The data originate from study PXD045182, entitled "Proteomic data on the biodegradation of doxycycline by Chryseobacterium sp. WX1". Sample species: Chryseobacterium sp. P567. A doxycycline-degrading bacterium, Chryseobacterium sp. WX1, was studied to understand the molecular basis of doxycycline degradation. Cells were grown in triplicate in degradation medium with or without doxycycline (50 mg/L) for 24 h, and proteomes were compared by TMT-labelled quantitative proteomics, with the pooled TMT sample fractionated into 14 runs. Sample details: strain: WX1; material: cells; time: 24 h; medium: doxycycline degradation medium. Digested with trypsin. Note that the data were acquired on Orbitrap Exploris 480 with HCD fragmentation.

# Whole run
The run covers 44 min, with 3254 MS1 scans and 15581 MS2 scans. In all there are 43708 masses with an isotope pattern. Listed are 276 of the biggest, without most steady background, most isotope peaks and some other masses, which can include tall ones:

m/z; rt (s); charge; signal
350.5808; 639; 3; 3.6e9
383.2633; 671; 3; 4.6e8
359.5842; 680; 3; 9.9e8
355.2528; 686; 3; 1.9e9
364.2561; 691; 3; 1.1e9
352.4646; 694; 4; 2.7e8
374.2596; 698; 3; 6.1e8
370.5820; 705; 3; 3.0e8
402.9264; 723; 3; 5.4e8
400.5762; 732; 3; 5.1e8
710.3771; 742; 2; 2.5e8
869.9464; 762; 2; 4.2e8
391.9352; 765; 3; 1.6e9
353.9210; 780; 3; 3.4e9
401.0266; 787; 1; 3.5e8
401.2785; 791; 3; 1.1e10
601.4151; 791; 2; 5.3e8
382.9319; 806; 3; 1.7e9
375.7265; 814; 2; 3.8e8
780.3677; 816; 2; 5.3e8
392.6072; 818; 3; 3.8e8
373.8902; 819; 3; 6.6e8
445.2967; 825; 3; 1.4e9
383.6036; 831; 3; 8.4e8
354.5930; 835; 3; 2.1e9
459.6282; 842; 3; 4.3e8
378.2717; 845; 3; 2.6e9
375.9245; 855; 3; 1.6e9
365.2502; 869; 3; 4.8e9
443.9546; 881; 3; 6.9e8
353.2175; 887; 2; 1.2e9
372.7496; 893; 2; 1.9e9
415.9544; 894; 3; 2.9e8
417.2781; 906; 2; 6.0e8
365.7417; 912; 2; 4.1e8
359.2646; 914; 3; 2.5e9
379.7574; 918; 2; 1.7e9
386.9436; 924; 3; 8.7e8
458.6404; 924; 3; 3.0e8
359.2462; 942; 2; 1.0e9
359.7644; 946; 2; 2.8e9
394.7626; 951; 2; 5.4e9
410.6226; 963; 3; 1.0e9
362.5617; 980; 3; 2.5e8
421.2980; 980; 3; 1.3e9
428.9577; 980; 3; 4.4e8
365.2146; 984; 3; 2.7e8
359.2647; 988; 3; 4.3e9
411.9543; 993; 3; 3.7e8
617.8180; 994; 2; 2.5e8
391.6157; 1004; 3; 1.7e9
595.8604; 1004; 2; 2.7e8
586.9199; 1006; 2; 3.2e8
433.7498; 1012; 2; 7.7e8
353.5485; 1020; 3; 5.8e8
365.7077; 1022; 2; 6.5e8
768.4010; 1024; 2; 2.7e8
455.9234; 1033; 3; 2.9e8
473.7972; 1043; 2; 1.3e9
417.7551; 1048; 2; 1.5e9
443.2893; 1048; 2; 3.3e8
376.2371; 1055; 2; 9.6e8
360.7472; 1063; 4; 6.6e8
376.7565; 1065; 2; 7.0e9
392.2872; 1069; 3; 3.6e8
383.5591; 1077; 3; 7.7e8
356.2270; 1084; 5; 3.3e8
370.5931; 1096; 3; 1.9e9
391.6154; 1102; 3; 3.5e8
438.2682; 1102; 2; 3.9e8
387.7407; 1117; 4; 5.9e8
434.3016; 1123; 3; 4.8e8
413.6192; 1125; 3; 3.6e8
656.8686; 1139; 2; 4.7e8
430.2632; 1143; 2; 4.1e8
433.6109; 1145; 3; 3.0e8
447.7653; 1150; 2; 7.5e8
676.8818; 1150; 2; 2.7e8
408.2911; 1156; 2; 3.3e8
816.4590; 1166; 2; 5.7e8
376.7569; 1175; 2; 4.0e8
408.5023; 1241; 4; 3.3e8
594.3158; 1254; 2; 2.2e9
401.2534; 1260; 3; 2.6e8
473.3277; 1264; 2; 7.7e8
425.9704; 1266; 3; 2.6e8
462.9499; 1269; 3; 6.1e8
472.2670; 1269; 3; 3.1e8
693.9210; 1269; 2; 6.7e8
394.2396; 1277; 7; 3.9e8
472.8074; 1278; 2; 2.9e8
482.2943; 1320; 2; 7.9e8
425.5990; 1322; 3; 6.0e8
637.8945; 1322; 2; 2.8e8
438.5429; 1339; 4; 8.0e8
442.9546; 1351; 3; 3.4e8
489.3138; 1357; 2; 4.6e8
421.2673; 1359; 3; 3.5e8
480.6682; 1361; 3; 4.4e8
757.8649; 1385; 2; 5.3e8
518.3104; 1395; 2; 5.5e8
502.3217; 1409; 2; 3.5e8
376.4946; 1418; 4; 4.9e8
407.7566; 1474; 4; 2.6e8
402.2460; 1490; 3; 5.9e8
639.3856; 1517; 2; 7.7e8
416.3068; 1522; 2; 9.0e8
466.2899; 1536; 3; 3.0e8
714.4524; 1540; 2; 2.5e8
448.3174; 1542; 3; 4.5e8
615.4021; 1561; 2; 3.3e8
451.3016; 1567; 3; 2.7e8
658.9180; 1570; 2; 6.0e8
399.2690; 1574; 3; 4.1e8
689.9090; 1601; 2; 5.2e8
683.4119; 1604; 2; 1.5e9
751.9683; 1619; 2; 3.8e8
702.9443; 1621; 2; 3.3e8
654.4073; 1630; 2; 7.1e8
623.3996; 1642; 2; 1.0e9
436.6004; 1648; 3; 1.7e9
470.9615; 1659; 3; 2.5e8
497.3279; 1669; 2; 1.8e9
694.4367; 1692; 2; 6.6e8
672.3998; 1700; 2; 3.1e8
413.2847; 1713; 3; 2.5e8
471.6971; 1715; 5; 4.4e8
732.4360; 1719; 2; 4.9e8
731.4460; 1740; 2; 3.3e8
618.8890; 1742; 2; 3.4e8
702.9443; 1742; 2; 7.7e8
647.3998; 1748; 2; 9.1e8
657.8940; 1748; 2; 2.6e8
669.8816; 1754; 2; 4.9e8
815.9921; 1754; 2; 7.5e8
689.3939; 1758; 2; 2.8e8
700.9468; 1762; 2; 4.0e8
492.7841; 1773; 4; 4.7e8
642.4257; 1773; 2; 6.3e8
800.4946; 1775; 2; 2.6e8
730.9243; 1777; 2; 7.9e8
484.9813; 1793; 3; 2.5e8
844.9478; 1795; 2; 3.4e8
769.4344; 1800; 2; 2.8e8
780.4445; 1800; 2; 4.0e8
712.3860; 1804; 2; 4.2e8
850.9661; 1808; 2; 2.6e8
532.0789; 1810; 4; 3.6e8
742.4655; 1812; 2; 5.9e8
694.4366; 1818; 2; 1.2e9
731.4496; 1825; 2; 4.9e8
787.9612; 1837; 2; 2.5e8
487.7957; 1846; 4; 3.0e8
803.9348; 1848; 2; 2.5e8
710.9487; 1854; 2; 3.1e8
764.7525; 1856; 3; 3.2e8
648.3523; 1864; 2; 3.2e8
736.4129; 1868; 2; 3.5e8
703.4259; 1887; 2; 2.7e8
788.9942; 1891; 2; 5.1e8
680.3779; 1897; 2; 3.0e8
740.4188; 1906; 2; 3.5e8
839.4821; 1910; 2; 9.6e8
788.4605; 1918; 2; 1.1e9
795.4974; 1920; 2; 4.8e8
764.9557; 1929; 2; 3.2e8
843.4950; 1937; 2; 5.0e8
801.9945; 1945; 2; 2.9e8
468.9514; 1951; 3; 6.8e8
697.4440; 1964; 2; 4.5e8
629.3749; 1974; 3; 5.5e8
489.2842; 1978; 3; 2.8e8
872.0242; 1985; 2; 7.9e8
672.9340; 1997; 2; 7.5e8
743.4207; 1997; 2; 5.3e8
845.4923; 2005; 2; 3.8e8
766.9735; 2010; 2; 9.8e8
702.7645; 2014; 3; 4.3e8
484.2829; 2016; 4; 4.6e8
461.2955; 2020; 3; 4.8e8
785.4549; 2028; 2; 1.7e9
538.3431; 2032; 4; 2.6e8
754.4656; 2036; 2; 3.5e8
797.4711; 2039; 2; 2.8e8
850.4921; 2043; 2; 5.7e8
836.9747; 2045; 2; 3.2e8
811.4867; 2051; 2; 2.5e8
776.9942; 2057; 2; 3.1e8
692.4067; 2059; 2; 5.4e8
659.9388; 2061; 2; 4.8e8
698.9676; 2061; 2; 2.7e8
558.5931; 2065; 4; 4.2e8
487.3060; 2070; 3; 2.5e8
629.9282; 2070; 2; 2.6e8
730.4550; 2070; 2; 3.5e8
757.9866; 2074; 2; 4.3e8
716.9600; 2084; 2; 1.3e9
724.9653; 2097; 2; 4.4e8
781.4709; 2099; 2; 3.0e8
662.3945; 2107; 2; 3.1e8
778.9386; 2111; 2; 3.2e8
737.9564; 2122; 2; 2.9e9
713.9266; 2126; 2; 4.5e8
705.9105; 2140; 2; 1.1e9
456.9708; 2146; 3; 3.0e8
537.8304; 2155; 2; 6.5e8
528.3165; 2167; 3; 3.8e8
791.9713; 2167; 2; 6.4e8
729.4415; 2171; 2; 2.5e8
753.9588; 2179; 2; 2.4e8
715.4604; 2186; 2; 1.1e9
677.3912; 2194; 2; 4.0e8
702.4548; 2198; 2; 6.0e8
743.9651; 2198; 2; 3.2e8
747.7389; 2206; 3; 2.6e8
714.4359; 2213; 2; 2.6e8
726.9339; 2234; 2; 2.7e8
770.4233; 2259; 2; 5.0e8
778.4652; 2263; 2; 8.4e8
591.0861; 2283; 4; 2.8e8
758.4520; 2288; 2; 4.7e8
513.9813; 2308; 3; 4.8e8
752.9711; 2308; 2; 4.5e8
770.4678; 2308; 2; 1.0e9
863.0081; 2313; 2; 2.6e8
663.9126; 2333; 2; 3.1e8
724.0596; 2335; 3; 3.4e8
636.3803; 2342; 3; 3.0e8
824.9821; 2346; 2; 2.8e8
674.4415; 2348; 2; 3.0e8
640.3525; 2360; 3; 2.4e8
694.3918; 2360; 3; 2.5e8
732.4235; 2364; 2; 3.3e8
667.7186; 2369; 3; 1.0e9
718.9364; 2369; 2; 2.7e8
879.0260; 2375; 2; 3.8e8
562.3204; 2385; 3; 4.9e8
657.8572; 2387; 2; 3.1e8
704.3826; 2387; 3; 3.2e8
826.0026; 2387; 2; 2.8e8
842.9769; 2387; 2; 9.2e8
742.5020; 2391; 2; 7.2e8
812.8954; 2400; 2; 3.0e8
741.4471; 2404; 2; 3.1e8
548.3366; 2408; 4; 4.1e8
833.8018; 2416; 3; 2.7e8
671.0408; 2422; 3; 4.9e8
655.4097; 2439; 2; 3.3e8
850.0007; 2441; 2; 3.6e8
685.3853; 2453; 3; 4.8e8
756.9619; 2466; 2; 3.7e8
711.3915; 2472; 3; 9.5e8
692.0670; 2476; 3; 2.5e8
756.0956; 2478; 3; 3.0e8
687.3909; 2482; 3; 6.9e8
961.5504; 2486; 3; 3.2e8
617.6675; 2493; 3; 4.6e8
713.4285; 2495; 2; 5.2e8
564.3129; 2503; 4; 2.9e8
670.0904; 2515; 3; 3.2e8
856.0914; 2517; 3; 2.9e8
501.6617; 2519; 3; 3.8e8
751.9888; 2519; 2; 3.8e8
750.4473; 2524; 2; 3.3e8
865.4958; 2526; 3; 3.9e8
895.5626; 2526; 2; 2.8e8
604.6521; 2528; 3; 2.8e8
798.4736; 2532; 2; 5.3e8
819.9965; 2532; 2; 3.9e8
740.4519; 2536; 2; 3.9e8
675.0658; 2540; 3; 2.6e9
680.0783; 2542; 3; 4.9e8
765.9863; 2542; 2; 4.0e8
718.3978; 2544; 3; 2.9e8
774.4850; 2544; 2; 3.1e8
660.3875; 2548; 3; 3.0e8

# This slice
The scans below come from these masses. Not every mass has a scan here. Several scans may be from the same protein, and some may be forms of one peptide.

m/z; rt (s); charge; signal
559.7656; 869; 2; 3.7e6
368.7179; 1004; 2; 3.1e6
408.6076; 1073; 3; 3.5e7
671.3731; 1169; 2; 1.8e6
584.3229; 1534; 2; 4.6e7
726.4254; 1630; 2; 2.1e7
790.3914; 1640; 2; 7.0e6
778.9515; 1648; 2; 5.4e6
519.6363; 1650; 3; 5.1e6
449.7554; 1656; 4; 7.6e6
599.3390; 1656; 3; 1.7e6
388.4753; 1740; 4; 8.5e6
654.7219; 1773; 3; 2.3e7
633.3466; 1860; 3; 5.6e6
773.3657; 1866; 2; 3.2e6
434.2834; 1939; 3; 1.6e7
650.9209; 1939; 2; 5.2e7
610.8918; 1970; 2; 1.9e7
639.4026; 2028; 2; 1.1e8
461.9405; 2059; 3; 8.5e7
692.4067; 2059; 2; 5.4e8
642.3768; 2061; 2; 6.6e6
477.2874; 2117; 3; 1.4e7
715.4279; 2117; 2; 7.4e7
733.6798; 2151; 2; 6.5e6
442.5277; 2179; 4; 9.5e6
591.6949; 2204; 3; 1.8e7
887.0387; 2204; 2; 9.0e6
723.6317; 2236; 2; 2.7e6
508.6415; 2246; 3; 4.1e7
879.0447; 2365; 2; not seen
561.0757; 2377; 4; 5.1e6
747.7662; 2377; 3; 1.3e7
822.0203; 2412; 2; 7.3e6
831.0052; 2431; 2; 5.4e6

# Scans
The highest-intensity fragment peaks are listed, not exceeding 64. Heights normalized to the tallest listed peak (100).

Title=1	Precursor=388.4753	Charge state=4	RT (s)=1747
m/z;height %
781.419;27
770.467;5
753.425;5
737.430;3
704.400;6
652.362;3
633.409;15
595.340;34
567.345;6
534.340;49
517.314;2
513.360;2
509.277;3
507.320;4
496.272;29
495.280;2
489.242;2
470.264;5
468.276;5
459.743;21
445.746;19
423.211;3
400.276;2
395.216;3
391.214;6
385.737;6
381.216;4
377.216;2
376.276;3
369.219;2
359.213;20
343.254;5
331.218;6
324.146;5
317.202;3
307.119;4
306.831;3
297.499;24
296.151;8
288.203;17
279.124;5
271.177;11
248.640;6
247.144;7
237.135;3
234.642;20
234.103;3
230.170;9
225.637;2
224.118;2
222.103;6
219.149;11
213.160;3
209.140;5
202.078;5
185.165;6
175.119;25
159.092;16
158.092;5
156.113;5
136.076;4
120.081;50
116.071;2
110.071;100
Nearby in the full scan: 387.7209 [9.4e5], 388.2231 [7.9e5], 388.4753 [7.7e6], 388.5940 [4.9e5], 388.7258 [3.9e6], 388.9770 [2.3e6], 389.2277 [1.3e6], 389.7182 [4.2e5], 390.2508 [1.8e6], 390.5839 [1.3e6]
Ions assigned: {"175.119": "y1+ +R", "288.203": "y2+ +I", "534.340": "y4+ +FV", "633.409": "y5+ +V", "770.467": "y6+ +H", "385.737": "y6++", "359.213": "b1+ +(tmt)-E", "496.272": "b2+ +H", "248.640": "b2++", "595.340": "b3+ +V", "781.419": "b4+ +W", "391.214": "b4++", "459.743": "b5++ +H", "306.831": "b5+++", "509.277": "b6++ +V", "158.092": "y1-NH3+", "271.177": "y2-NH3+", "517.314": "y4-NH3+", "470.264": "y7-NH3++", "331.218": "a1+", "468.276": "a2+", "567.345": "a3+", "753.425": "a4+", "185.165": "internal VI-CO", "209.140": "internal HV-CO", "213.160": "internal VI", "219.149": "internal VF-CO", "237.135": "internal HV", "247.144": "internal VF", "296.151": "internal WH-CO", "324.146": "internal WH", "423.211": "internal HVW", "110.071": "imm H", "120.081": "imm F", "159.092": "imm W", "230.170": "tag ion"}
Leading candidate: (tmt)-EHVWHVFVIR
Est. probability: 99%

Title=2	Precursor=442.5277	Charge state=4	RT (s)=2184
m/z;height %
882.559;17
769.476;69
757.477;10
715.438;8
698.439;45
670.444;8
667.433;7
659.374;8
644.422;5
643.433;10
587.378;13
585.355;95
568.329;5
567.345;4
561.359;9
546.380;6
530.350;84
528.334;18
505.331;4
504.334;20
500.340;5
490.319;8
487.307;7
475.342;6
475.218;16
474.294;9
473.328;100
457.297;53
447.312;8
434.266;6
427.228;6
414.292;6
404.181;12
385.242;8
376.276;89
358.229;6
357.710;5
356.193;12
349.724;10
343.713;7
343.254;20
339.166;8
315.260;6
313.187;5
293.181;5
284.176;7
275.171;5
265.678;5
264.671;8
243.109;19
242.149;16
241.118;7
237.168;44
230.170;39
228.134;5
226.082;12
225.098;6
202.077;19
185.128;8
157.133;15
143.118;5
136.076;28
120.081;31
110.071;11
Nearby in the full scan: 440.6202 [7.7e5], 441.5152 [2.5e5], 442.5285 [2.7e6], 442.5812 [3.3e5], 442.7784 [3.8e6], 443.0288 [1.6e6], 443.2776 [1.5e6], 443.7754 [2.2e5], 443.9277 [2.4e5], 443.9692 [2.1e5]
Ions assigned: {"376.276": "y1+ +K(tmt)", "473.328": "y2+ +P", "237.168": "y2++", "530.350": "y3+ +G", "265.678": "y3++", "643.433": "y4+ +L", "757.477": "y5+ +N", "343.254": "b1+ +(tmt)-I", "457.297": "b2+ +N", "528.334": "b3+ +A", "585.355": "b4+ +G", "698.439": "b5+ +L", "769.476": "b6+ +A", "882.559": "b7+ +I", "567.345": "b4-H2O+", "568.329": "b4-NH3+", "315.260": "a1+", "500.340": "a3+", "670.444": "a5+", "157.133": "internal LA-CO", "185.128": "internal LA", "228.134": "internal NL", "242.149": "internal IQ", "243.109": "internal QN", "313.187": "internal AIQ", "356.193": "internal IQN", "427.228": "internal AIQN", "230.170": "tag ion"}
Leading candidate: (tmt)-INAGLAIQNLGPK(tmt)
Est. probability: 99%

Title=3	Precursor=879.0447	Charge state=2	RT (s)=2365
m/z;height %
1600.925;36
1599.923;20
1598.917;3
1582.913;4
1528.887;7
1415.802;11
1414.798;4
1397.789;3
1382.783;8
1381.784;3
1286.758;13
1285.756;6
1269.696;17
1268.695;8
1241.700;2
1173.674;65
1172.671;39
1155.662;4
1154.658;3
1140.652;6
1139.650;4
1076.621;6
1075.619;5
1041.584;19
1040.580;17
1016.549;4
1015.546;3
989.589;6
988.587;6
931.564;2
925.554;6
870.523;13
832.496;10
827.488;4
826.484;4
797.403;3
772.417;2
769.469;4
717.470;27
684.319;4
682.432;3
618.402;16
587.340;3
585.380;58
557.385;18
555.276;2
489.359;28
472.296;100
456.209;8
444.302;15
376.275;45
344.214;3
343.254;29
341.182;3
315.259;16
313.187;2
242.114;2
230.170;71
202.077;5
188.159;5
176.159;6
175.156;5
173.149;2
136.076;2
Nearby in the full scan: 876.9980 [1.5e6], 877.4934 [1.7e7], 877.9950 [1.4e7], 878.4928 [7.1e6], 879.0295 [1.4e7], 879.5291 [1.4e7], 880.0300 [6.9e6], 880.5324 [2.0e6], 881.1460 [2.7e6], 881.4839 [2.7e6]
Ions assigned: {"376.275": "y1+ +K(tmt)", "489.359": "y2+ +I", "344.214": "b1+ +(tmt)-N", "1381.784": "b12+", "870.523": "prec-NH3++", "230.170": "tag ion"}
Leading candidate: (tmt)-NMGPAGVTLVVIK(tmt)
Est. probability: 40%

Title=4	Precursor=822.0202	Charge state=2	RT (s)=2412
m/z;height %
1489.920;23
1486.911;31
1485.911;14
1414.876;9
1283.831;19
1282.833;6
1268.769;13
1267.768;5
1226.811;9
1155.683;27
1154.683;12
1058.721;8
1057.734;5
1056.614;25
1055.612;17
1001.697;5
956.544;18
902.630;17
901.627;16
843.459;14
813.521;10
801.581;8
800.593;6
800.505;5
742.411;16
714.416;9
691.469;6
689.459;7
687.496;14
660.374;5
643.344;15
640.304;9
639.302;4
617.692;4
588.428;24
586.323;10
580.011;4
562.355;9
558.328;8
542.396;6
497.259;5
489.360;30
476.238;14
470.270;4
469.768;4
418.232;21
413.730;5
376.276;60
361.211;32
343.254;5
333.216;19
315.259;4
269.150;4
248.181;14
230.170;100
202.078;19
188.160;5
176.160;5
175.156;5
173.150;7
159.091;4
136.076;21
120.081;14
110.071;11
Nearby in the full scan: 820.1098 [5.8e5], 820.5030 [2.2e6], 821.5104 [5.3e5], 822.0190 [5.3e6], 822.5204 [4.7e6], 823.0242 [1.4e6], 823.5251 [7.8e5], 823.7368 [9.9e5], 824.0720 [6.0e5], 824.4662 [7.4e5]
Ions assigned: {"376.276": "y1+ +K(tmt)", "489.360": "y2+ +I", "588.428": "y3+ +V", "687.496": "y4+ +V", "901.627": "y6+ +TL", "1282.833": "y11+", "361.211": "b1+ +(tmt)-M", "418.232": "b2+ +G", "586.323": "b4+ +PA", "643.344": "b5+ +G", "742.411": "b6+ +V", "843.459": "b7+ +T", "956.544": "b8+ +L", "1055.612": "b9+ +V", "1154.683": "b10+ +V", "1267.768": "b11+ +I", "333.216": "a1+", "558.328": "a4+", "714.416": "a6+", "230.170": "tag ion", "902.630": "y6+ isotope"}
Leading candidate: (tmt)-MGPAGVTLVVIK(tmt)
Est. probability: 99%

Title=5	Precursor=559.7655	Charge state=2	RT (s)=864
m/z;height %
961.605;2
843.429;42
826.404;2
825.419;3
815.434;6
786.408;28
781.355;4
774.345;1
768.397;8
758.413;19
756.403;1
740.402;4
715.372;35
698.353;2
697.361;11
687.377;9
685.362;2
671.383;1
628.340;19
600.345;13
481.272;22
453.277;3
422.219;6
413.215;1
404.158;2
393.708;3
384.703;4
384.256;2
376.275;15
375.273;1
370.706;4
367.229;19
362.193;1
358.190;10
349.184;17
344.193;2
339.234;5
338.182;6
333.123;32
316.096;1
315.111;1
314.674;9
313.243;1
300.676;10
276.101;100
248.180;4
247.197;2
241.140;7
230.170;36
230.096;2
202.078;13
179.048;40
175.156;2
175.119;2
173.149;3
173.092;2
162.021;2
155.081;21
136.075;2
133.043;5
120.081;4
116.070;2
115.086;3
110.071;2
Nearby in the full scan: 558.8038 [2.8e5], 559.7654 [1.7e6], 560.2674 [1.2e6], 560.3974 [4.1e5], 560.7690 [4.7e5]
Ions assigned: {"179.048": "y1+ +C(cam)", "276.101": "y2+ +P", "333.123": "y3+ +G", "404.158": "y4+ +A", "367.229": "b1+ +(tmt)-H", "481.272": "b2+ +N", "628.340": "b3+ +F", "715.372": "b4+ +S", "358.190": "b4++", "786.408": "b5+ +A", "393.708": "b5++", "843.429": "b6+ +G", "422.219": "b6++", "315.111": "y3-H2O+", "697.361": "b4-H2O+", "349.184": "b4-H2O++", "768.397": "b5-H2O+", "384.703": "b5-H2O++", "825.419": "b6-H2O+", "826.404": "b6-NH3+", "413.215": "b6-H2O++", "339.234": "a1+", "453.277": "a2+", "600.345": "a3+", "687.377": "a4+", "758.413": "a5+", "815.434": "a6+", "155.081": "internal GP", "110.071": "imm H", "120.081": "imm F", "133.043": "imm C(cam)", "230.170": "tag ion"}
Leading candidate: (tmt)-HNFSAGPC(cam)
Est. probability: 99%

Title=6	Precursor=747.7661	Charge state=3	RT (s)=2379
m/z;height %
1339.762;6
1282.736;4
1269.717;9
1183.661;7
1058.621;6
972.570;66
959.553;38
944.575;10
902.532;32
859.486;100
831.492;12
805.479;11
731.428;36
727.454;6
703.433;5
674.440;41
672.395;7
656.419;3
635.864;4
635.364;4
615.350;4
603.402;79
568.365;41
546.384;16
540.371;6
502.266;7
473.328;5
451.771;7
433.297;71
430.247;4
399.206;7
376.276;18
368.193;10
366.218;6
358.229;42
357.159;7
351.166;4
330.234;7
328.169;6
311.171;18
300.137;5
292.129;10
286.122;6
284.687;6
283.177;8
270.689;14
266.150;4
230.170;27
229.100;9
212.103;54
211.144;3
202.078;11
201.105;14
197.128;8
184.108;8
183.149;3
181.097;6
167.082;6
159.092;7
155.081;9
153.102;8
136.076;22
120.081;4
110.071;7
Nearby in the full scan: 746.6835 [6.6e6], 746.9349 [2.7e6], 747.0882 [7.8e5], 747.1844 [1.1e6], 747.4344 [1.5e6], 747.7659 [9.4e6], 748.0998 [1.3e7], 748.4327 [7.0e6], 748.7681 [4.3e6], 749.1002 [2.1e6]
Ions assigned: {"376.276": "y1+ +K(tmt)", "433.297": "y2+ +G", "546.384": "y3+ +I", "603.402": "y4+ +G", "674.440": "y5+ +A", "805.479": "y6+ +M", "902.532": "y7+ +P", "451.771": "y7++", "959.553": "y8+ +G", "1058.621": "y9+ +V", "1269.717": "y11+ +PN", "635.364": "y11++", "358.229": "b1+ +(tmt)-Q", "568.365": "b3+ +PI", "731.428": "b4+ +Y", "859.486": "b5+ +Q", "972.570": "b6+ +I", "1183.661": "b8+ +PN", "1282.736": "b9+ +V", "1339.762": "b10+ +G", "330.234": "a1+", "540.371": "a3+", "703.433": "a4+", "831.492": "a5+", "944.575": "a6+", "155.081": "internal GP", "183.149": "internal PI-CO", "184.108": "internal PN-CO", "201.105": "internal PM-CO", "211.144": "internal PI", "212.103": "internal PN", "229.100": "internal PM", "286.122": "internal GPM", "292.129": "internal YQ", "300.137": "internal PMA", "311.171": "internal PNV", "357.159": "internal GPMA", "368.193": "internal PNVG", "502.266": "internal PIYQ", "615.350": "internal PIYQI", "136.076": "imm Y", "230.170": "tag ion", "635.864": "y11++ isotope"}
Leading candidate: (tmt)-QPIYQIPNVGPMAGIGK(tmt)
Est. probability: 99%

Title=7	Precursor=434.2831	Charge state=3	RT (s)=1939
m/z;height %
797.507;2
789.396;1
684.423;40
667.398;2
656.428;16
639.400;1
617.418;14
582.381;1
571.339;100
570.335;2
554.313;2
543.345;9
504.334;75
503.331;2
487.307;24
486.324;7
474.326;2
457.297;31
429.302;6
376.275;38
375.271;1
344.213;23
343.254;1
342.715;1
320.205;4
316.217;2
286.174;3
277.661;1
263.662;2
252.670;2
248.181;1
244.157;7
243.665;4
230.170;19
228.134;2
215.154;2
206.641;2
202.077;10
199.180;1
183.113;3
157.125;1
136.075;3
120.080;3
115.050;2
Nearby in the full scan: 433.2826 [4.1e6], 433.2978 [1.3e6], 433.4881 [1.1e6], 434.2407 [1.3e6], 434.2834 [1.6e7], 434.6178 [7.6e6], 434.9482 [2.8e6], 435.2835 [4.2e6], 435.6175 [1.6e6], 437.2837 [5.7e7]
Ions assigned: {"376.275": "y1+ +K(tmt)", "504.334": "y2+ +Q", "252.670": "y2++", "617.418": "y3+ +L", "344.213": "b1+ +(tmt)-N", "457.297": "b2+ +L", "571.339": "b3+ +N", "684.423": "b4+ +L", "797.507": "b5+ +L", "486.324": "y2-H2O+", "487.307": "y2-NH3+", "244.157": "y2-NH3++", "554.313": "b3-NH3+", "667.398": "b4-NH3+", "316.217": "a1+", "429.302": "a2+", "543.345": "a3+", "656.428": "a4+", "228.134": "internal LN", "230.170": "tag ion"}
Leading candidate: (tmt)-NLNLLQK(tmt)
Est. probability: 99%

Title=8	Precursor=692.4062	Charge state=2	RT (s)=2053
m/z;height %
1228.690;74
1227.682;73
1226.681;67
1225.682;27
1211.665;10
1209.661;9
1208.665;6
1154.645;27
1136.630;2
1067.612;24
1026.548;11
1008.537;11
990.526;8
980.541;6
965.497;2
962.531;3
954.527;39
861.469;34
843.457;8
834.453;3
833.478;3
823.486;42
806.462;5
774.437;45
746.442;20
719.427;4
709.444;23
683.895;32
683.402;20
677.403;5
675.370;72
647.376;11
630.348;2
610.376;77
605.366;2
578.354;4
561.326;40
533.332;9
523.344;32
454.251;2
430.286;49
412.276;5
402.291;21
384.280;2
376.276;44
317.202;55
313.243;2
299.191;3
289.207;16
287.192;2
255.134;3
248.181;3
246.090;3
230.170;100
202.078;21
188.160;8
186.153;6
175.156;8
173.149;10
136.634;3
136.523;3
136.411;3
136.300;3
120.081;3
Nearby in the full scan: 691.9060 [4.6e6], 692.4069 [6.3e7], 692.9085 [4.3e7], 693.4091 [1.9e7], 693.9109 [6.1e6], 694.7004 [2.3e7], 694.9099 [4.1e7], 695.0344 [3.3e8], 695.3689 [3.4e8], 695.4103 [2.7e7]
Ions assigned: {"376.276": "y1+ +K(tmt)", "523.344": "y2+ +F", "610.376": "y3+ +S", "709.444": "y4+ +V", "823.486": "y5+ +N", "954.527": "y6+ +M", "1067.612": "y7+ +L", "317.202": "b1+ +(tmt)-S", "430.286": "b2+ +L", "561.326": "b3+ +M", "675.370": "b4+ +N", "774.437": "b5+ +V", "861.469": "b6+ +S", "1008.537": "b7+ +F", "806.462": "y5-NH3+", "412.276": "b2-H2O+", "843.457": "b6-H2O+", "990.526": "b7-H2O+", "289.207": "a1+", "402.291": "a2+", "533.332": "a3+", "647.376": "a4+", "746.442": "a5+", "833.478": "a6+", "980.541": "a7+", "683.402": "prec-H2O++", "683.895": "prec-NH3++", "246.090": "internal MN", "120.081": "imm F", "230.170": "tag ion"}
Leading candidate: (tmt)-SLMNVSFK(tmt)
Est. probability: 99%

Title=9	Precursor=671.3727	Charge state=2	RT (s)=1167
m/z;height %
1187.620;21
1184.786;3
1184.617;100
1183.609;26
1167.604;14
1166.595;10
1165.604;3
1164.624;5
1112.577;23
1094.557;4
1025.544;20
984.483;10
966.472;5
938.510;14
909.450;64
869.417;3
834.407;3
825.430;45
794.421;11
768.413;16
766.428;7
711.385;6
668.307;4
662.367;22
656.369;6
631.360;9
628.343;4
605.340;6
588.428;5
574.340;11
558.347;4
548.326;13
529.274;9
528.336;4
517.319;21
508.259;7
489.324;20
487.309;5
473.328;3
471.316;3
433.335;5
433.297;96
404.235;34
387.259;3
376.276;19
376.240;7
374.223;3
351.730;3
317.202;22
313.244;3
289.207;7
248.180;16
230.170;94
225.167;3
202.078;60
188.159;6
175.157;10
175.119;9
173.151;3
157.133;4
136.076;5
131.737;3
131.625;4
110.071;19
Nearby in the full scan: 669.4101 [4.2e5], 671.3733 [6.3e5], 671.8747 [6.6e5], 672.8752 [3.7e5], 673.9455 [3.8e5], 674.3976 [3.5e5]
Ions assigned: {"376.276": "y1+ +K(tmt)", "433.297": "y2+ +G", "548.326": "y3+ +D", "711.385": "y4+ +Y", "768.413": "y5+ +G", "825.430": "y6+ +G", "938.510": "y7+ +I", "1025.544": "y8+ +S", "317.202": "b1+ +(tmt)-S", "404.235": "b2+ +S", "517.319": "b3+ +I", "574.340": "b4+ +G", "631.360": "b5+ +G", "794.421": "b6+ +Y", "909.450": "b7+ +D", "966.472": "b8+ +G", "289.207": "a1+", "376.240": "a2+", "489.324": "a3+", "766.428": "a6+", "662.367": "prec-H2O++", "136.076": "imm Y", "230.170": "tag ion"}
Leading candidate: (tmt)-SSIGGYDGK(tmt)
Est. probability: 99%

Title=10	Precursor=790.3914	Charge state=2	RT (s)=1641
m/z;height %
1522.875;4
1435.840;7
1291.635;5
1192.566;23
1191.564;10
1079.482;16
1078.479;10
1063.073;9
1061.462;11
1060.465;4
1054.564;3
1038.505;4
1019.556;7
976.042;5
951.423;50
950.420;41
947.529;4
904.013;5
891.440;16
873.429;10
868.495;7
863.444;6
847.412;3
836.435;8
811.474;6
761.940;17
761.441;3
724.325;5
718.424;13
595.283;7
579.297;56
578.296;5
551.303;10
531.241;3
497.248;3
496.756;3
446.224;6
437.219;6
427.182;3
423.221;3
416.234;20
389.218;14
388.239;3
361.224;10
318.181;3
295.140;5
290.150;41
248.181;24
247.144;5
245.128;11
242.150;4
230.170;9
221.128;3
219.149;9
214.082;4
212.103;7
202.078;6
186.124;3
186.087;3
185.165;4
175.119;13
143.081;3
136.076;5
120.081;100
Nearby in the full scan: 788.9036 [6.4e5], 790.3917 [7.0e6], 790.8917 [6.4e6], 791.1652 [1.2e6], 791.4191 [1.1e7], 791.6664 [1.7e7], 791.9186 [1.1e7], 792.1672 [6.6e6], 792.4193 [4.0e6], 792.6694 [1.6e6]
Ions assigned: {"175.119": "y1+ +R", "595.283": "y5+", "724.325": "y6+ +E", "950.420": "y8+ +PE", "1078.479": "y9+ +Q", "1191.564": "y10+ +I", "143.081": "b2+ +AA", "290.150": "b3+ +F", "389.218": "b4+ +V", "1060.465": "y9-H2O+", "1061.462": "y9-NH3+", "361.224": "a4+", "318.181": "internal AFV", "427.182": "internal PEEA", "120.081": "imm F", "136.076": "imm Y"}
Leading candidate: AAFVIQPEEAYGER
Est. probability: 99%

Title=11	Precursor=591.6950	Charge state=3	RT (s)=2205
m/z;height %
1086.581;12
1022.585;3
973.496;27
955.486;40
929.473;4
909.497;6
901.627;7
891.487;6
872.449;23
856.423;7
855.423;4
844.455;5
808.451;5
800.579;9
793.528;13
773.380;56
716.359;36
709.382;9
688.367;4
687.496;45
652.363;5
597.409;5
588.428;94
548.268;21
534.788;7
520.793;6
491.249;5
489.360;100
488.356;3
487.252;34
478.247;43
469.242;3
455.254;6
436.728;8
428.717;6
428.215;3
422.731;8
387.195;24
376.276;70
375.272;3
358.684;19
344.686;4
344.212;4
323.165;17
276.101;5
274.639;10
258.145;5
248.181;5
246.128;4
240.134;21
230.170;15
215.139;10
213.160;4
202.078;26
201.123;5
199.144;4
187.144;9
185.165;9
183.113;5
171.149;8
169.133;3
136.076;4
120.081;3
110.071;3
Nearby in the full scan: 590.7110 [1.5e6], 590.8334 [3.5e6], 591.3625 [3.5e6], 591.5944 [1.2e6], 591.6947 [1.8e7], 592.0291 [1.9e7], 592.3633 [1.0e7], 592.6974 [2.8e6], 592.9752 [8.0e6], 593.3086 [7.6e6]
Against scan 4, the neutral mass is about 130.04 Da heavier. Recurring here: scan 4's y1+, y2+, y3+, y4+ and y6+. Shifted by that mass: scan 4's b1+ to 491.249 (b2+ here), b2+ to 548.268 (b3+ here), b4+ to 716.359 (b5+ here), b5+ to 773.380 (b6+ here), b6+ to 872.449 (b7+ here).
Ions assigned: {"376.276": "y1+ +K(tmt)", "489.360": "y2+ +I", "588.428": "y3+ +V", "687.496": "y4+ +V", "800.579": "y5+ +L", "901.627": "y6+ +T", "344.212": "b1+ +(tmt)-N", "491.249": "b2+ +M(ox)", "548.268": "b3+ +G", "716.359": "b5+ +PA", "773.380": "b6+ +G", "872.449": "b7+ +V", "973.496": "b8+ +T", "1086.581": "b9+ +L", "652.363": "b5-CH4SO+", "709.382": "b6-CH4SO+", "808.451": "b7-CH4SO+", "855.423": "b7-NH3+", "909.497": "b8-CH4SO+", "955.486": "b8-H2O+", "1022.585": "b9-CH4SO+", "688.367": "a5+", "844.455": "a7+", "171.149": "internal VV-CO", "183.113": "internal VT-H2O", "185.165": "internal LV-CO", "187.144": "internal TL-CO", "199.144": "internal VV", "201.123": "internal VT", "213.160": "internal LV", "215.139": "internal TL", "240.134": "internal GVT-H2O", "258.145": "internal GVT", "230.170": "tag ion"}
Leading candidate: (tmt)-NM(ox)GPAGVTLVVIK(tmt)
Est. probability: 99%

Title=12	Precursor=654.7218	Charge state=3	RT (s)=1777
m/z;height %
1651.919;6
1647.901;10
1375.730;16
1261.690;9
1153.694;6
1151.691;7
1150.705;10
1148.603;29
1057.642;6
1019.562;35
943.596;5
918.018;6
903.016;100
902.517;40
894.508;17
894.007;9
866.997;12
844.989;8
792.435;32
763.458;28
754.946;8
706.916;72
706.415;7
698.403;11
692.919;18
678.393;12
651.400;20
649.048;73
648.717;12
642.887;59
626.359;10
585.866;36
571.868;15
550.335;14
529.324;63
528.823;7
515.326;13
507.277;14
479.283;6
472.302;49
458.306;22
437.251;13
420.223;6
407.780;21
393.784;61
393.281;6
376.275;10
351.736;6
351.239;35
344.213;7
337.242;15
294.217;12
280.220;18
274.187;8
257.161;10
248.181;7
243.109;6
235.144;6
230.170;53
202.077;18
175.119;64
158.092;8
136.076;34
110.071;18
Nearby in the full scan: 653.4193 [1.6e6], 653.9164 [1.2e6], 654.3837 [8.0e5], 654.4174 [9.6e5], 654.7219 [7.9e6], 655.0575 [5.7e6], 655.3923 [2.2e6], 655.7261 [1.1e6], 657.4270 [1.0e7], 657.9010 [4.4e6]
Ions assigned: {"175.119": "y1+ +R", "274.187": "y2+ +V", "437.251": "y3+ +Y", "550.335": "y4+ +L", "678.393": "y5+ +Q", "792.435": "y6+ +N", "1019.562": "y8+ +NL", "1148.603": "y9+ +E", "1261.690": "y10+ +I", "1375.730": "y11+ +N", "294.217": "b1++ +(tmt)-K(tmt)", "351.239": "b2++ +N", "407.780": "b3++ +I", "943.596": "b4+ +E", "472.302": "b4++", "1057.642": "b5+ +N", "529.324": "b5++", "585.866": "b6++ +L", "642.887": "b7++ +N", "706.916": "b8++ +Q", "763.458": "b9++ +L", "844.989": "b10++ +Y", "158.092": "y1-NH3+", "257.161": "y2-NH3+", "420.223": "y3-NH3+", "1153.694": "b6-NH3+", "698.403": "b8-NH3++", "754.946": "b9-NH3++", "648.717": "prec-H2O+++", "649.048": "prec-NH3+++", "243.109": "internal NQ", "136.076": "imm Y", "230.170": "tag ion"}
Leading candidate: (tmt)-K(tmt)NIENLNQLYVR
Est. probability: 99%

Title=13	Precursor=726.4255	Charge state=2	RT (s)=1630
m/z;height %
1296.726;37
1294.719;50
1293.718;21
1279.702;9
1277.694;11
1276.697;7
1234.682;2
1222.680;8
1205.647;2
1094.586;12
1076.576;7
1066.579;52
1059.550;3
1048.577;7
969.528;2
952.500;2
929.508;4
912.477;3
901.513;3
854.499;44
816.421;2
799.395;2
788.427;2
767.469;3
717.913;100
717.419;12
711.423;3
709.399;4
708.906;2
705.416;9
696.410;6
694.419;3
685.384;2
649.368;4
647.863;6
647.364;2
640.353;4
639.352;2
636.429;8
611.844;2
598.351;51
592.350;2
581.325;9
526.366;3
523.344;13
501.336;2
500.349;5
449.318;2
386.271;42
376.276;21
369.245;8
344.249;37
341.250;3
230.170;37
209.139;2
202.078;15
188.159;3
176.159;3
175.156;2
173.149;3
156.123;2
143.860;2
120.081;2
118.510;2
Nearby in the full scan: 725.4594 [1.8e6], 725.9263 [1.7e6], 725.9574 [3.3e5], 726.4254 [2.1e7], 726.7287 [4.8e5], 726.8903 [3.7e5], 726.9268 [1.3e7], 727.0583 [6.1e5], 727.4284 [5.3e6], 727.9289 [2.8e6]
Ions assigned: {"376.276": "y1+ +K(tmt)", "523.344": "y2+ +F", "636.429": "y3+ +L", "767.469": "y4+ +M", "854.499": "y5+ +S", "969.528": "y6+ +D", "1066.579": "y7+ +P", "386.271": "b1+ +(tmt)-R", "598.351": "b3+ +PD", "685.384": "b4+ +S", "816.421": "b5+ +M", "929.508": "b6+ +L", "1076.576": "b7+ +F", "952.500": "y6-NH3+", "1048.577": "y7-H2O+", "581.325": "b3-NH3+", "799.395": "b5-NH3+", "912.477": "b6-NH3+", "1059.550": "b7-NH3+", "788.427": "a5+", "901.513": "a6+", "717.419": "prec-H2O++", "717.913": "prec-NH3++", "120.081": "imm F", "230.170": "tag ion"}
Leading candidate: (tmt)-RPDSMLFK(tmt)
Est. probability: 99%

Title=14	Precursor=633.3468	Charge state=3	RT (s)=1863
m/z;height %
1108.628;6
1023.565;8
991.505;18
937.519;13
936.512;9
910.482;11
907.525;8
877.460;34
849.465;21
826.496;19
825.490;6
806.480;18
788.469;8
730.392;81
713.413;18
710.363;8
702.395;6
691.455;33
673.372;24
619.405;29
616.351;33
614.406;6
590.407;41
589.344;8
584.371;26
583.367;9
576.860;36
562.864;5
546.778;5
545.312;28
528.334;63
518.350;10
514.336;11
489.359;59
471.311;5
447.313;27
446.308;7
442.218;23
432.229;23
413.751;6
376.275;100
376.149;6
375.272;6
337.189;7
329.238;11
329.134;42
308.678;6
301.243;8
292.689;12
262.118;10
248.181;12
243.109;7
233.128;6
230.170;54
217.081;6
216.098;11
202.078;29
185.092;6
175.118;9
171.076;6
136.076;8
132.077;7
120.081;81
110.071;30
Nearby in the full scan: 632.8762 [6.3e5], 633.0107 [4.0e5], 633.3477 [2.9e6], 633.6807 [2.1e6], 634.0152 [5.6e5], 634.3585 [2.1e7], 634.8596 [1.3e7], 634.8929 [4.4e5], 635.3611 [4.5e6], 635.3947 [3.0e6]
Ions assigned: {"376.275": "y1+ +K(tmt)", "489.359": "y2+ +L", "590.407": "y3+ +T", "691.455": "y4+ +T", "806.480": "y5+ +D", "907.525": "y6+ +T", "432.229": "b2+ +(tmt)-SD", "545.312": "b3+ +L", "616.351": "b4+ +A", "673.372": "b5+ +G", "730.392": "b6+ +G", "877.460": "b7+ +F", "991.505": "b8+ +N", "788.469": "y5-H2O+", "702.395": "a6+", "849.465": "a7+", "216.098": "internal NT", "217.081": "internal TD", "262.118": "internal FN", "120.081": "imm F", "230.170": "tag ion"}
Leading candidate: (tmt)-SDLAGGFNTDTTLK(tmt)
Est. probability: 99%

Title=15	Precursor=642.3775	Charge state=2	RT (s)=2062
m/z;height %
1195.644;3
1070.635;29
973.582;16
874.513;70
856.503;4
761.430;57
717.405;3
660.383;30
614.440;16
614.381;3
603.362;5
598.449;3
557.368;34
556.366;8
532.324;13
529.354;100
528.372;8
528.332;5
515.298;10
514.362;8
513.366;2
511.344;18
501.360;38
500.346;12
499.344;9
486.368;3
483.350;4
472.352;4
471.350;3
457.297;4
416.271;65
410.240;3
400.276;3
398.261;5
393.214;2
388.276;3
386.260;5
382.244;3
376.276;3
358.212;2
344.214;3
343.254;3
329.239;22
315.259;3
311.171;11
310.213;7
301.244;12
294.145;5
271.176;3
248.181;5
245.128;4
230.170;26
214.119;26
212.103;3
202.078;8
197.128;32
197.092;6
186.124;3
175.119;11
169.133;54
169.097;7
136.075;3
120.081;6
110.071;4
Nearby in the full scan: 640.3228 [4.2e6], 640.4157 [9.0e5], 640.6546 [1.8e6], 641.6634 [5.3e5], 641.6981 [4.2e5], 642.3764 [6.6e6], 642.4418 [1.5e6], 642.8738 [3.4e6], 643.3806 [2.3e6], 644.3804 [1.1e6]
Ions assigned: {"175.119": "y1+ +R", "532.324": "y4+ +PFL", "603.362": "y5+ +A", "660.383": "y6+ +G", "761.430": "y7+ +T", "874.513": "y8+ +L", "973.582": "y9+ +V", "1070.635": "y10+ +P", "214.119": "b2+ +VN", "311.171": "b3+ +P", "410.240": "b4+ +V", "271.176": "y2-NH3+", "515.298": "y4-NH3+", "856.503": "y8-H2O+", "197.092": "b2-NH3+", "294.145": "b3-NH3+", "393.214": "b4-NH3+", "186.124": "a2+", "382.244": "a4+", "310.213": "internal PVL", "358.212": "internal PFL", "120.081": "imm F"}
Leading candidate: VNPVLTGAPFLR
Est. probability: 99%

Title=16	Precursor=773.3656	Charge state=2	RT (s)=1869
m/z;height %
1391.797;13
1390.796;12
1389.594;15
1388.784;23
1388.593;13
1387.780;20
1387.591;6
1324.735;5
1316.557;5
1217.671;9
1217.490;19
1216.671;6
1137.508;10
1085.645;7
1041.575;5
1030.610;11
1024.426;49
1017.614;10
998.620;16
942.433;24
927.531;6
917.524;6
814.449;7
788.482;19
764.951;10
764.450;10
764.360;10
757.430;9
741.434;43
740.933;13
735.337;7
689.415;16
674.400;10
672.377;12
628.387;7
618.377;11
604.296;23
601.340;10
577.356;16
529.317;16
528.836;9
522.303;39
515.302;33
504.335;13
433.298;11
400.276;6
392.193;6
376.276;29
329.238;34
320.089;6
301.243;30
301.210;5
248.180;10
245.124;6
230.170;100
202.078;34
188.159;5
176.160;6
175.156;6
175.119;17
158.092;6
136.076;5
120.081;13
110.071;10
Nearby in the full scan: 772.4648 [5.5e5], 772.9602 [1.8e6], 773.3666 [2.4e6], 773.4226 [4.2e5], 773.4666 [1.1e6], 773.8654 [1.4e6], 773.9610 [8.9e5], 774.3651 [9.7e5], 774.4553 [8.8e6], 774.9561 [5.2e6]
Ions assigned: {"175.119": "y1+ +R", "522.303": "y4+ +IFS", "942.433": "y8+", "1217.490": "y10+ +C(cam)D", "329.238": "b1+ +(tmt)-V", "604.296": "b3+ +C(cam)D", "735.337": "b4+ +M", "1024.426": "b7+ +SSD", "1137.508": "b8+ +I", "158.092": "y1-NH3+", "245.124": "y2-NH3+", "392.193": "y3-NH3+", "301.243": "a1+", "764.360": "prec-H2O++", "120.081": "imm F", "230.170": "tag ion"}
Leading candidate: (tmt)-VC(cam)DMSSDIFSR
Est. probability: 99%

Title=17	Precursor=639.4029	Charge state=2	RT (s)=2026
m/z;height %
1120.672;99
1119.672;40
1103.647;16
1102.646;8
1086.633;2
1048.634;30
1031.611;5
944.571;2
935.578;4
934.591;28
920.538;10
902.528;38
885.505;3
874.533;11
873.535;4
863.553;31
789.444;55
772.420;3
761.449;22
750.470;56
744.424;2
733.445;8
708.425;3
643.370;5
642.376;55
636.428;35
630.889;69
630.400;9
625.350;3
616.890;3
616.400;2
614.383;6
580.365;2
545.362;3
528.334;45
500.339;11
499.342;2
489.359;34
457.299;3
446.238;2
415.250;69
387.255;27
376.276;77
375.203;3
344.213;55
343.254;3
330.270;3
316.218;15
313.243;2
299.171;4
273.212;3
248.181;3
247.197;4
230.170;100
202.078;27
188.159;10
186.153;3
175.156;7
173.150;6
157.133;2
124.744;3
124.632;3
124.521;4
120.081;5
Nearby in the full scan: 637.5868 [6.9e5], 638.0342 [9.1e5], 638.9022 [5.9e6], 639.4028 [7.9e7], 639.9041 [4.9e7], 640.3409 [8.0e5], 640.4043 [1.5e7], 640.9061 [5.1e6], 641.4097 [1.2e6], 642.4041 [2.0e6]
Ions assigned: {"376.276": "y1+ +K(tmt)", "489.359": "y2+ +I", "636.428": "y3+ +F", "750.470": "y4+ +N", "863.553": "y5+ +L", "934.591": "y6+ +A", "344.213": "b1+ +(tmt)-N", "415.250": "b2+ +A", "528.334": "b3+ +L", "642.376": "b4+ +N", "789.444": "b5+ +F", "902.528": "b6+ +I", "733.445": "y4-NH3+", "625.350": "b4-NH3+", "772.420": "b5-NH3+", "885.505": "b6-NH3+", "316.218": "a1+", "387.255": "a2+", "500.339": "a3+", "614.383": "a4+", "761.449": "a5+", "874.533": "a6+", "630.400": "prec-H2O++", "630.889": "prec-NH3++", "299.171": "internal ALN", "375.203": "internal LNF", "446.238": "internal ALNF", "120.081": "imm F", "230.170": "tag ion"}
Leading candidate: (tmt)-NALNFIK(tmt)
Est. probability: 95%

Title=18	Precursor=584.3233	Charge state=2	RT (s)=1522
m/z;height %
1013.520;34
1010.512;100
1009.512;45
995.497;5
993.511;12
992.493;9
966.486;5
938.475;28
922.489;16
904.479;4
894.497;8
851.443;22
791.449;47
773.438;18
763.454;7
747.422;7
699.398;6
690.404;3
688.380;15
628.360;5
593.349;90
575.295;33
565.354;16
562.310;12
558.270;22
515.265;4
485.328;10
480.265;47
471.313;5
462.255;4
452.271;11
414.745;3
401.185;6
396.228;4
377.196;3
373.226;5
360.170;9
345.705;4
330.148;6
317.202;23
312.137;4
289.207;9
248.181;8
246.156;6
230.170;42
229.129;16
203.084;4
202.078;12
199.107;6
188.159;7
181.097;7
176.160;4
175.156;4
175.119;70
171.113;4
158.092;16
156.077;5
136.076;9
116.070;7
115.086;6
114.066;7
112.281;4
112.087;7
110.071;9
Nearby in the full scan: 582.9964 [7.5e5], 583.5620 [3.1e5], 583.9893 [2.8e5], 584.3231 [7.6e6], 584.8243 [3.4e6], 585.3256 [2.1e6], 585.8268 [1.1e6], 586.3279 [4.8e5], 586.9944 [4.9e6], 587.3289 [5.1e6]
Ions assigned: {"175.119": "y1+ +R", "246.156": "y2+ +A", "377.196": "y3+ +M", "575.295": "y5+ +PT", "688.380": "y6+ +L", "851.443": "y7+ +Y", "317.202": "b1+ +(tmt)-S", "480.265": "b2+ +Y", "593.349": "b3+ +L", "690.404": "b4+ +P", "791.449": "b5+ +T", "922.489": "b6+ +M", "158.092": "y1-NH3+", "229.129": "y2-NH3+", "360.170": "y3-NH3+", "558.270": "y5-NH3+", "462.255": "b2-H2O+", "773.438": "b5-H2O+", "904.479": "b6-H2O+", "289.207": "a1+", "452.271": "a2+", "565.354": "a3+", "763.454": "a5+", "894.497": "a6+", "171.113": "internal PT-CO", "181.097": "internal PT-H2O", "199.107": "internal PT", "203.084": "internal MA", "312.137": "internal PTM-H2O", "330.148": "internal PTM", "401.185": "internal PTMA", "112.087": "imm R-NH3", "136.076": "imm Y", "230.170": "tag ion"}
Leading candidate: (tmt)-SYLPTMAR
Est. probability: 99%

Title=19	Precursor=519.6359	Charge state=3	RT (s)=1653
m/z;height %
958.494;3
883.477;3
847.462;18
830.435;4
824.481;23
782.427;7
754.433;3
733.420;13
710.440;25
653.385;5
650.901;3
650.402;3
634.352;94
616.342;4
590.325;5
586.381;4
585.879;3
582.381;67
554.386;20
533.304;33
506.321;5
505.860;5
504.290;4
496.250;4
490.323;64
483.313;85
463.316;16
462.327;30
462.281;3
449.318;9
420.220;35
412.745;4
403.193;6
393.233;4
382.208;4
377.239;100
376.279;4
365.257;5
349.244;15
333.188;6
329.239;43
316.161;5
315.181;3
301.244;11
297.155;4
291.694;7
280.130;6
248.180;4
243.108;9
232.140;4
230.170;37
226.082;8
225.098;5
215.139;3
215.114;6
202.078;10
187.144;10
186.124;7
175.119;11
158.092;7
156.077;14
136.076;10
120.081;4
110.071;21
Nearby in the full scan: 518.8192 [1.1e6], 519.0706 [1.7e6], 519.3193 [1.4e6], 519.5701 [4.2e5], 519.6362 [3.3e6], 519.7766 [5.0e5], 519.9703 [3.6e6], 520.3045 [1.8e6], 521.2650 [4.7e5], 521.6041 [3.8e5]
Ions assigned: {"175.119": "y1+ +R", "232.140": "y2+ +G", "333.188": "y3+ +T", "420.220": "y4+ +S", "533.304": "y5+ +I", "634.352": "y6+ +T", "733.420": "y7+ +V", "847.462": "y8+ +N", "329.239": "b1+ +(tmt)-V", "483.313": "b3+ +PG", "582.381": "b4+ +V", "710.440": "b5+ +Q", "824.481": "b6+ +N", "158.092": "y1-NH3+", "215.114": "y2-NH3+", "315.181": "y3-H2O+", "316.161": "y3-NH3+", "403.193": "y4-NH3+", "616.342": "y6-H2O+", "830.435": "y8-NH3+", "958.494": "y9-NH3+", "301.244": "a1+", "554.386": "a4+", "187.144": "internal TI-CO", "215.139": "internal TI", "243.108": "internal QN", "382.208": "internal PGVQ", "496.250": "internal PGVQN", "230.170": "tag ion"}
Leading candidate: (tmt)-VPGVQNVTISTGR
Est. probability: 99%

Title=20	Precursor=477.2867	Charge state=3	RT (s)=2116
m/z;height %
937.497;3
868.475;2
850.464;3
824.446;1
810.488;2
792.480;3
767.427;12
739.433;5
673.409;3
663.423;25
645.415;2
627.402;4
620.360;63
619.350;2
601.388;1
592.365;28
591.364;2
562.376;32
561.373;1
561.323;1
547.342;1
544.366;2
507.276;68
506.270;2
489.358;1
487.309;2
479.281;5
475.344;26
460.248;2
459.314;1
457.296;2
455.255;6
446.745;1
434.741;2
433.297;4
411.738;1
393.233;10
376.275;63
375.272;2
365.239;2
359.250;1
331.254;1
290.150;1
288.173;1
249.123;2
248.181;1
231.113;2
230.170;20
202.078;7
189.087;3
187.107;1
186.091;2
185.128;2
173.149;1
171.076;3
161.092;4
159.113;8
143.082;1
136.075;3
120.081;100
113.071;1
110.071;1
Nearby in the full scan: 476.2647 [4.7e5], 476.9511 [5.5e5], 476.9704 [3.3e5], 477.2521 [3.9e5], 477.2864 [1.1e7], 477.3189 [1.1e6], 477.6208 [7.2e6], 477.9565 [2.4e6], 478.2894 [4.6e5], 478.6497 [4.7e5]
Ions assigned: {"376.275": "y1+ +K(tmt)", "475.344": "y2+ +V", "562.376": "y3+ +S", "663.423": "y4+ +T", "810.488": "y5+ +F", "393.233": "b1+ +(tmt)-Y", "507.276": "b2+ +N", "620.360": "b3+ +L", "767.427": "b4+ +F", "868.475": "b5+ +T", "359.250": "y1-NH3+", "544.366": "y3-H2O+", "645.415": "y4-H2O+", "792.480": "y5-H2O+", "850.464": "b5-H2O+", "937.497": "b6-H2O+", "365.239": "a1+", "479.281": "a2+", "592.365": "a3+", "739.433": "a4+", "159.113": "internal SV-CO", "161.092": "internal TS-CO", "171.076": "internal TS-H2O", "187.107": "internal SV", "189.087": "internal TS", "231.113": "internal FT-H2O", "249.123": "internal FT", "120.081": "imm F", "136.075": "imm Y", "230.170": "tag ion"}
Leading candidate: (tmt)-YNLFTSVK(tmt)
Est. probability: 99%

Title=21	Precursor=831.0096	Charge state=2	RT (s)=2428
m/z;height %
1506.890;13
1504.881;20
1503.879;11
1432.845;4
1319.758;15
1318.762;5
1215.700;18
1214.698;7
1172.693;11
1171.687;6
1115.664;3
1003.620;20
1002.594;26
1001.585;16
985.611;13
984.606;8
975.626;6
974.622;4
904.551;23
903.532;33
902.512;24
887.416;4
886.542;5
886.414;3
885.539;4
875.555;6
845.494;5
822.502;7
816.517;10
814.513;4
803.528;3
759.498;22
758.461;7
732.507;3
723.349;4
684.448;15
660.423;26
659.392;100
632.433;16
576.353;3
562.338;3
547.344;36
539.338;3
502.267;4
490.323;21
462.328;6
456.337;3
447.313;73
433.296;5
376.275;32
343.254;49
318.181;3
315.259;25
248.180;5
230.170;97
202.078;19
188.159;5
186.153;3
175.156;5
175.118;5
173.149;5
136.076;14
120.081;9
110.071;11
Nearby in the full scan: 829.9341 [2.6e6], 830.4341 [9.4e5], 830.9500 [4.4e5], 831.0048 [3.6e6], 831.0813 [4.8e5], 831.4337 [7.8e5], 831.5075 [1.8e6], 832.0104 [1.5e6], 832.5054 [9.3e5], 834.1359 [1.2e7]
Ions assigned: {"376.275": "y1+ +K(tmt)", "447.313": "y2+ +A", "562.338": "y3+ +D", "659.392": "y4+ +P", "758.461": "y5+ +V", "845.494": "y6+ +S", "902.512": "y7+ +G", "1001.585": "y8+ +V", "1171.687": "y10+ +GI", "1318.762": "y11+ +F", "343.254": "b1+ +(tmt)-L", "490.323": "b2+ +F", "547.344": "b3+ +G", "660.423": "b4+ +I", "759.498": "b5+ +V", "816.517": "b6+ +G", "1214.698": "b10+", "885.539": "b7-H2O+", "984.606": "b8-H2O+", "315.259": "a1+", "462.328": "a2+", "632.433": "a4+", "318.181": "internal FGI", "120.081": "imm F", "230.170": "tag ion", "886.542": "b7-H2O+ isotope"}
Leading candidate: (tmt)-LFGIVGSVPDAK(tmt)
Est. probability: 90%

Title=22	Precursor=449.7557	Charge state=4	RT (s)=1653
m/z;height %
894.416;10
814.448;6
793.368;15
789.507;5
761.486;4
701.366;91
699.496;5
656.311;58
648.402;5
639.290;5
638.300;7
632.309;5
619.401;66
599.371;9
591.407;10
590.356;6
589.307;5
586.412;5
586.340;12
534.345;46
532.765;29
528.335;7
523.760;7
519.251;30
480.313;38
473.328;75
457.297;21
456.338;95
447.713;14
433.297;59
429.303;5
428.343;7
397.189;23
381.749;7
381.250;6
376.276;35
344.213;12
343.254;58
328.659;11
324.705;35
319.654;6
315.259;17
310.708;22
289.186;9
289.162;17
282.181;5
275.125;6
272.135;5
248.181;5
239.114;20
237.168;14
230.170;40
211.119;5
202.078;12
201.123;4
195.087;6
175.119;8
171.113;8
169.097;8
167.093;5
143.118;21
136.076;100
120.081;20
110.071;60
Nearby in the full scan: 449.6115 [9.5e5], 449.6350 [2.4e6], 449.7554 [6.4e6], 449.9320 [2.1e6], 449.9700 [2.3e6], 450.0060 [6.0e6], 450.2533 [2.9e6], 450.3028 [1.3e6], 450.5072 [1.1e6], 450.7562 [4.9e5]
Ions assigned: {"175.119": "y1+ +R", "289.162": "y2+ +N", "519.251": "y4+ +TE", "656.311": "y5+ +H", "328.659": "y5++", "793.368": "y6+ +H", "397.189": "y6++", "894.416": "y7+ +T", "447.713": "y7++", "532.765": "y9++ +GI", "589.307": "y10++ +I", "343.254": "b1+ +(tmt)-I", "456.338": "b2+ +L", "619.401": "b3+ +Y", "789.507": "b5+ +IG", "272.135": "y2-NH3+", "638.300": "y5-H2O+", "639.290": "y5-NH3+", "319.654": "y5-H2O++", "523.760": "y9-H2O++", "315.259": "a1+", "428.343": "a2+", "591.407": "a3+", "143.118": "internal IG-CO", "171.113": "internal IG", "211.119": "internal TH-CO", "239.114": "internal TH", "275.125": "internal HH", "110.071": "imm H", "136.076": "imm Y", "230.170": "tag ion"}
Leading candidate: (tmt)-ILYIGITHHTENR
Est. probability: 99%

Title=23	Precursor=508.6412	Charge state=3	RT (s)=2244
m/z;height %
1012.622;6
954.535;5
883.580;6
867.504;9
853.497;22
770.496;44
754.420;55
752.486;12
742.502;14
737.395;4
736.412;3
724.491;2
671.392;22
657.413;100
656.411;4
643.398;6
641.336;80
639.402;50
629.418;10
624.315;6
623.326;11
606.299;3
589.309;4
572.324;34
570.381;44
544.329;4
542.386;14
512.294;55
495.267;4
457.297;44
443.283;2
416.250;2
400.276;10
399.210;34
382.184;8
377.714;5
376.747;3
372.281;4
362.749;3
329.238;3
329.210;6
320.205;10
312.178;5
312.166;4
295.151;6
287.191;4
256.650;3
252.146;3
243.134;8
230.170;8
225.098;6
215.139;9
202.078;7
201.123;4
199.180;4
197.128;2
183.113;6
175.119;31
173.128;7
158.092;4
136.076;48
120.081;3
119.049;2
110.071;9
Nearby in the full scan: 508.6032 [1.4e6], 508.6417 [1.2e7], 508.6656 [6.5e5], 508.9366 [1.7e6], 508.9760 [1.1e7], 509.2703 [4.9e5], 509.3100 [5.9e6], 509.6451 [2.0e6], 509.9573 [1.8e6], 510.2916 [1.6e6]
Ions assigned: {"175.119": "y1+ +R", "312.178": "y2+ +H", "399.210": "y3+ +S", "512.294": "y4+ +I", "256.650": "y4++", "641.336": "y5+ +E", "754.420": "y6+ +L", "377.714": "y6++", "867.504": "y7+ +L", "954.535": "y8+ +S", "287.191": "b1+ +(tmt)-G", "400.276": "b2+ +I", "457.297": "b3+ +G", "570.381": "b4+ +L", "657.413": "b5+ +S", "770.496": "b6+ +L", "883.580": "b7+ +L", "1012.622": "b8+ +E", "158.092": "y1-NH3+", "295.151": "y2-NH3+", "382.184": "y3-NH3+", "495.267": "y4-NH3+", "623.326": "y5-H2O+", "624.315": "y5-NH3+", "312.166": "y5-H2O++", "736.412": "y6-H2O+", "737.395": "y6-NH3+", "639.402": "b5-H2O+", "752.486": "b6-H2O+", "372.281": "a2+", "542.386": "a4+", "629.418": "a5+", "742.502": "a6+", "173.128": "internal LS-CO", "183.113": "internal LS-H2O", "201.123": "internal LS", "215.139": "internal LE-CO", "225.098": "internal SH", "243.134": "internal LE", "110.071": "imm H", "230.170": "tag ion"}
Leading candidate: (tmt)-GIGLSLLEISHR
Est. probability: 99%

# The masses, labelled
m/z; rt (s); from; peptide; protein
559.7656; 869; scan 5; (tmt)-HNFSAGPC(cam); serC
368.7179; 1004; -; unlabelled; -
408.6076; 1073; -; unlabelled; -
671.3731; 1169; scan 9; (tmt)-SSIGGYDGK(tmt); porV
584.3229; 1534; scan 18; (tmt)-SYLPTMAR; porV
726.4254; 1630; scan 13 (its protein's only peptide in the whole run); (tmt)-RPDSMLFK(tmt); DedA family protein (A0A3G5Z624) (rests on one peptide)
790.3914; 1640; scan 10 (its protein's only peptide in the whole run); AAFVIQPEEAYGER; Peptidyl-prolyl cis-trans isomerase (A0A1Z3W9G1) (rests on one peptide)
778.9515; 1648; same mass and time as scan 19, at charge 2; (tmt)-VPGVQNVTISTGR; Efflux RND transporter permease subunit (A0A411DTR5)
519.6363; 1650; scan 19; (tmt)-VPGVQNVTISTGR; Efflux RND transporter permease subunit (A0A411DTR5)
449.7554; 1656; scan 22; (tmt)-ILYIGITHHTENR; a variant or close relative of Peptidase (A0A411DMT2)
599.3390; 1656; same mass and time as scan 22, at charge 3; (tmt)-ILYIGITHHTENR; a variant or close relative of Peptidase (A0A411DMT2)
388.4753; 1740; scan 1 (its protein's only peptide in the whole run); (tmt)-EHVWHVFVIR; Aminotransferase (A0A0N0IWN4) (rests on one peptide)
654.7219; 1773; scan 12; (tmt)-K(tmt)NIENLNQLYVR; Efflux RND transporter permease subunit (A0A411DTR5)
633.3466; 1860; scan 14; (tmt)-SDLAGGFNTDTTLK(tmt); porV
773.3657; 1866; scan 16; (tmt)-VC(cam)DMSSDIFSR; serC
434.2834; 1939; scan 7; (tmt)-NLNLLQK(tmt); Efflux RND transporter permease subunit (A0A411DTR5)
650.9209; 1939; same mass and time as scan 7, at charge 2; (tmt)-NLNLLQK(tmt); Efflux RND transporter permease subunit (A0A411DTR5)
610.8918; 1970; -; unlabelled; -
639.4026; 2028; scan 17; (tmt)-NALNFIK(tmt); Peptidase (A0A411DMT2)
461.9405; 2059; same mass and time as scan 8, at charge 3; (tmt)-SLMNVSFK(tmt); serC
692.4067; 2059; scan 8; (tmt)-SLMNVSFK(tmt); serC
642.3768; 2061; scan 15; VNPVLTGAPFLR; porV
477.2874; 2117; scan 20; (tmt)-YNLFTSVK(tmt); Efflux RND transporter permease subunit (A0A411DTR5)
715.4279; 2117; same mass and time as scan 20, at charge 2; (tmt)-YNLFTSVK(tmt); Efflux RND transporter permease subunit (A0A411DTR5)
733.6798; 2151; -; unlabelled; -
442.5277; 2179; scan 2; (tmt)-INAGLAIQNLGPK(tmt); porV
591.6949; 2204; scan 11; (tmt)-NM(ox)GPAGVTLVVIK(tmt); serC
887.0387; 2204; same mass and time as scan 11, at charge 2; (tmt)-NM(ox)GPAGVTLVVIK(tmt); serC
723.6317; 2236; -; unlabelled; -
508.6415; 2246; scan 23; (tmt)-GIGLSLLEISHR; serC
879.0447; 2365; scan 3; (tmt)-NMGPAGVTLVVIK(tmt) (only a guess); serC, if the peptide is right
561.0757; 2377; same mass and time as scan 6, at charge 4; (tmt)-QPIYQIPNVGPMAGIGK(tmt); porV
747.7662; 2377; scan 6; (tmt)-QPIYQIPNVGPMAGIGK(tmt); porV
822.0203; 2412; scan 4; (tmt)-MGPAGVTLVVIK(tmt); serC
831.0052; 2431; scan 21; (tmt)-LFGIVGSVPDAK(tmt); Efflux RND transporter permease subunit (A0A411DTR5)

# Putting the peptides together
- Scans 2, 6, 9, 14, 15 and 18: 6 peptides of Type IX secretion system outer membrane channel protein PorV (porV, A0A411DIV8, Chryseobacterium indologenes). These scans cover residues 27-38, 170-183, 202-223, 234-241 and 281-297 of its 387 residues.
- Scans 4, 5, 8, 11, 16 and 23: 6 peptides of Phosphoserine aminotransferase (serC, A0AAJ1R0B5, Chryseobacterium gambrini). These scans cover residues 5-12, 31-42, 167-177, 194-206 and 292-299 of its 354 residues. Scan 3 may belong here too.
- Scans 7, 12, 19, 20 and 21: 5 peptides of Efflux RND transporter permease subunit (EU348_22145, A0A411DTR5, Chryseobacterium indologenes). These scans cover residues 507-513, 603-615, 652-663, 781-792 and 819-826 of its 1048 residues.
- Scans 17 and 22: 2 peptides of Peptidase (EU348_10985, A0A411DMT2, Chryseobacterium indologenes) or of its close relatives.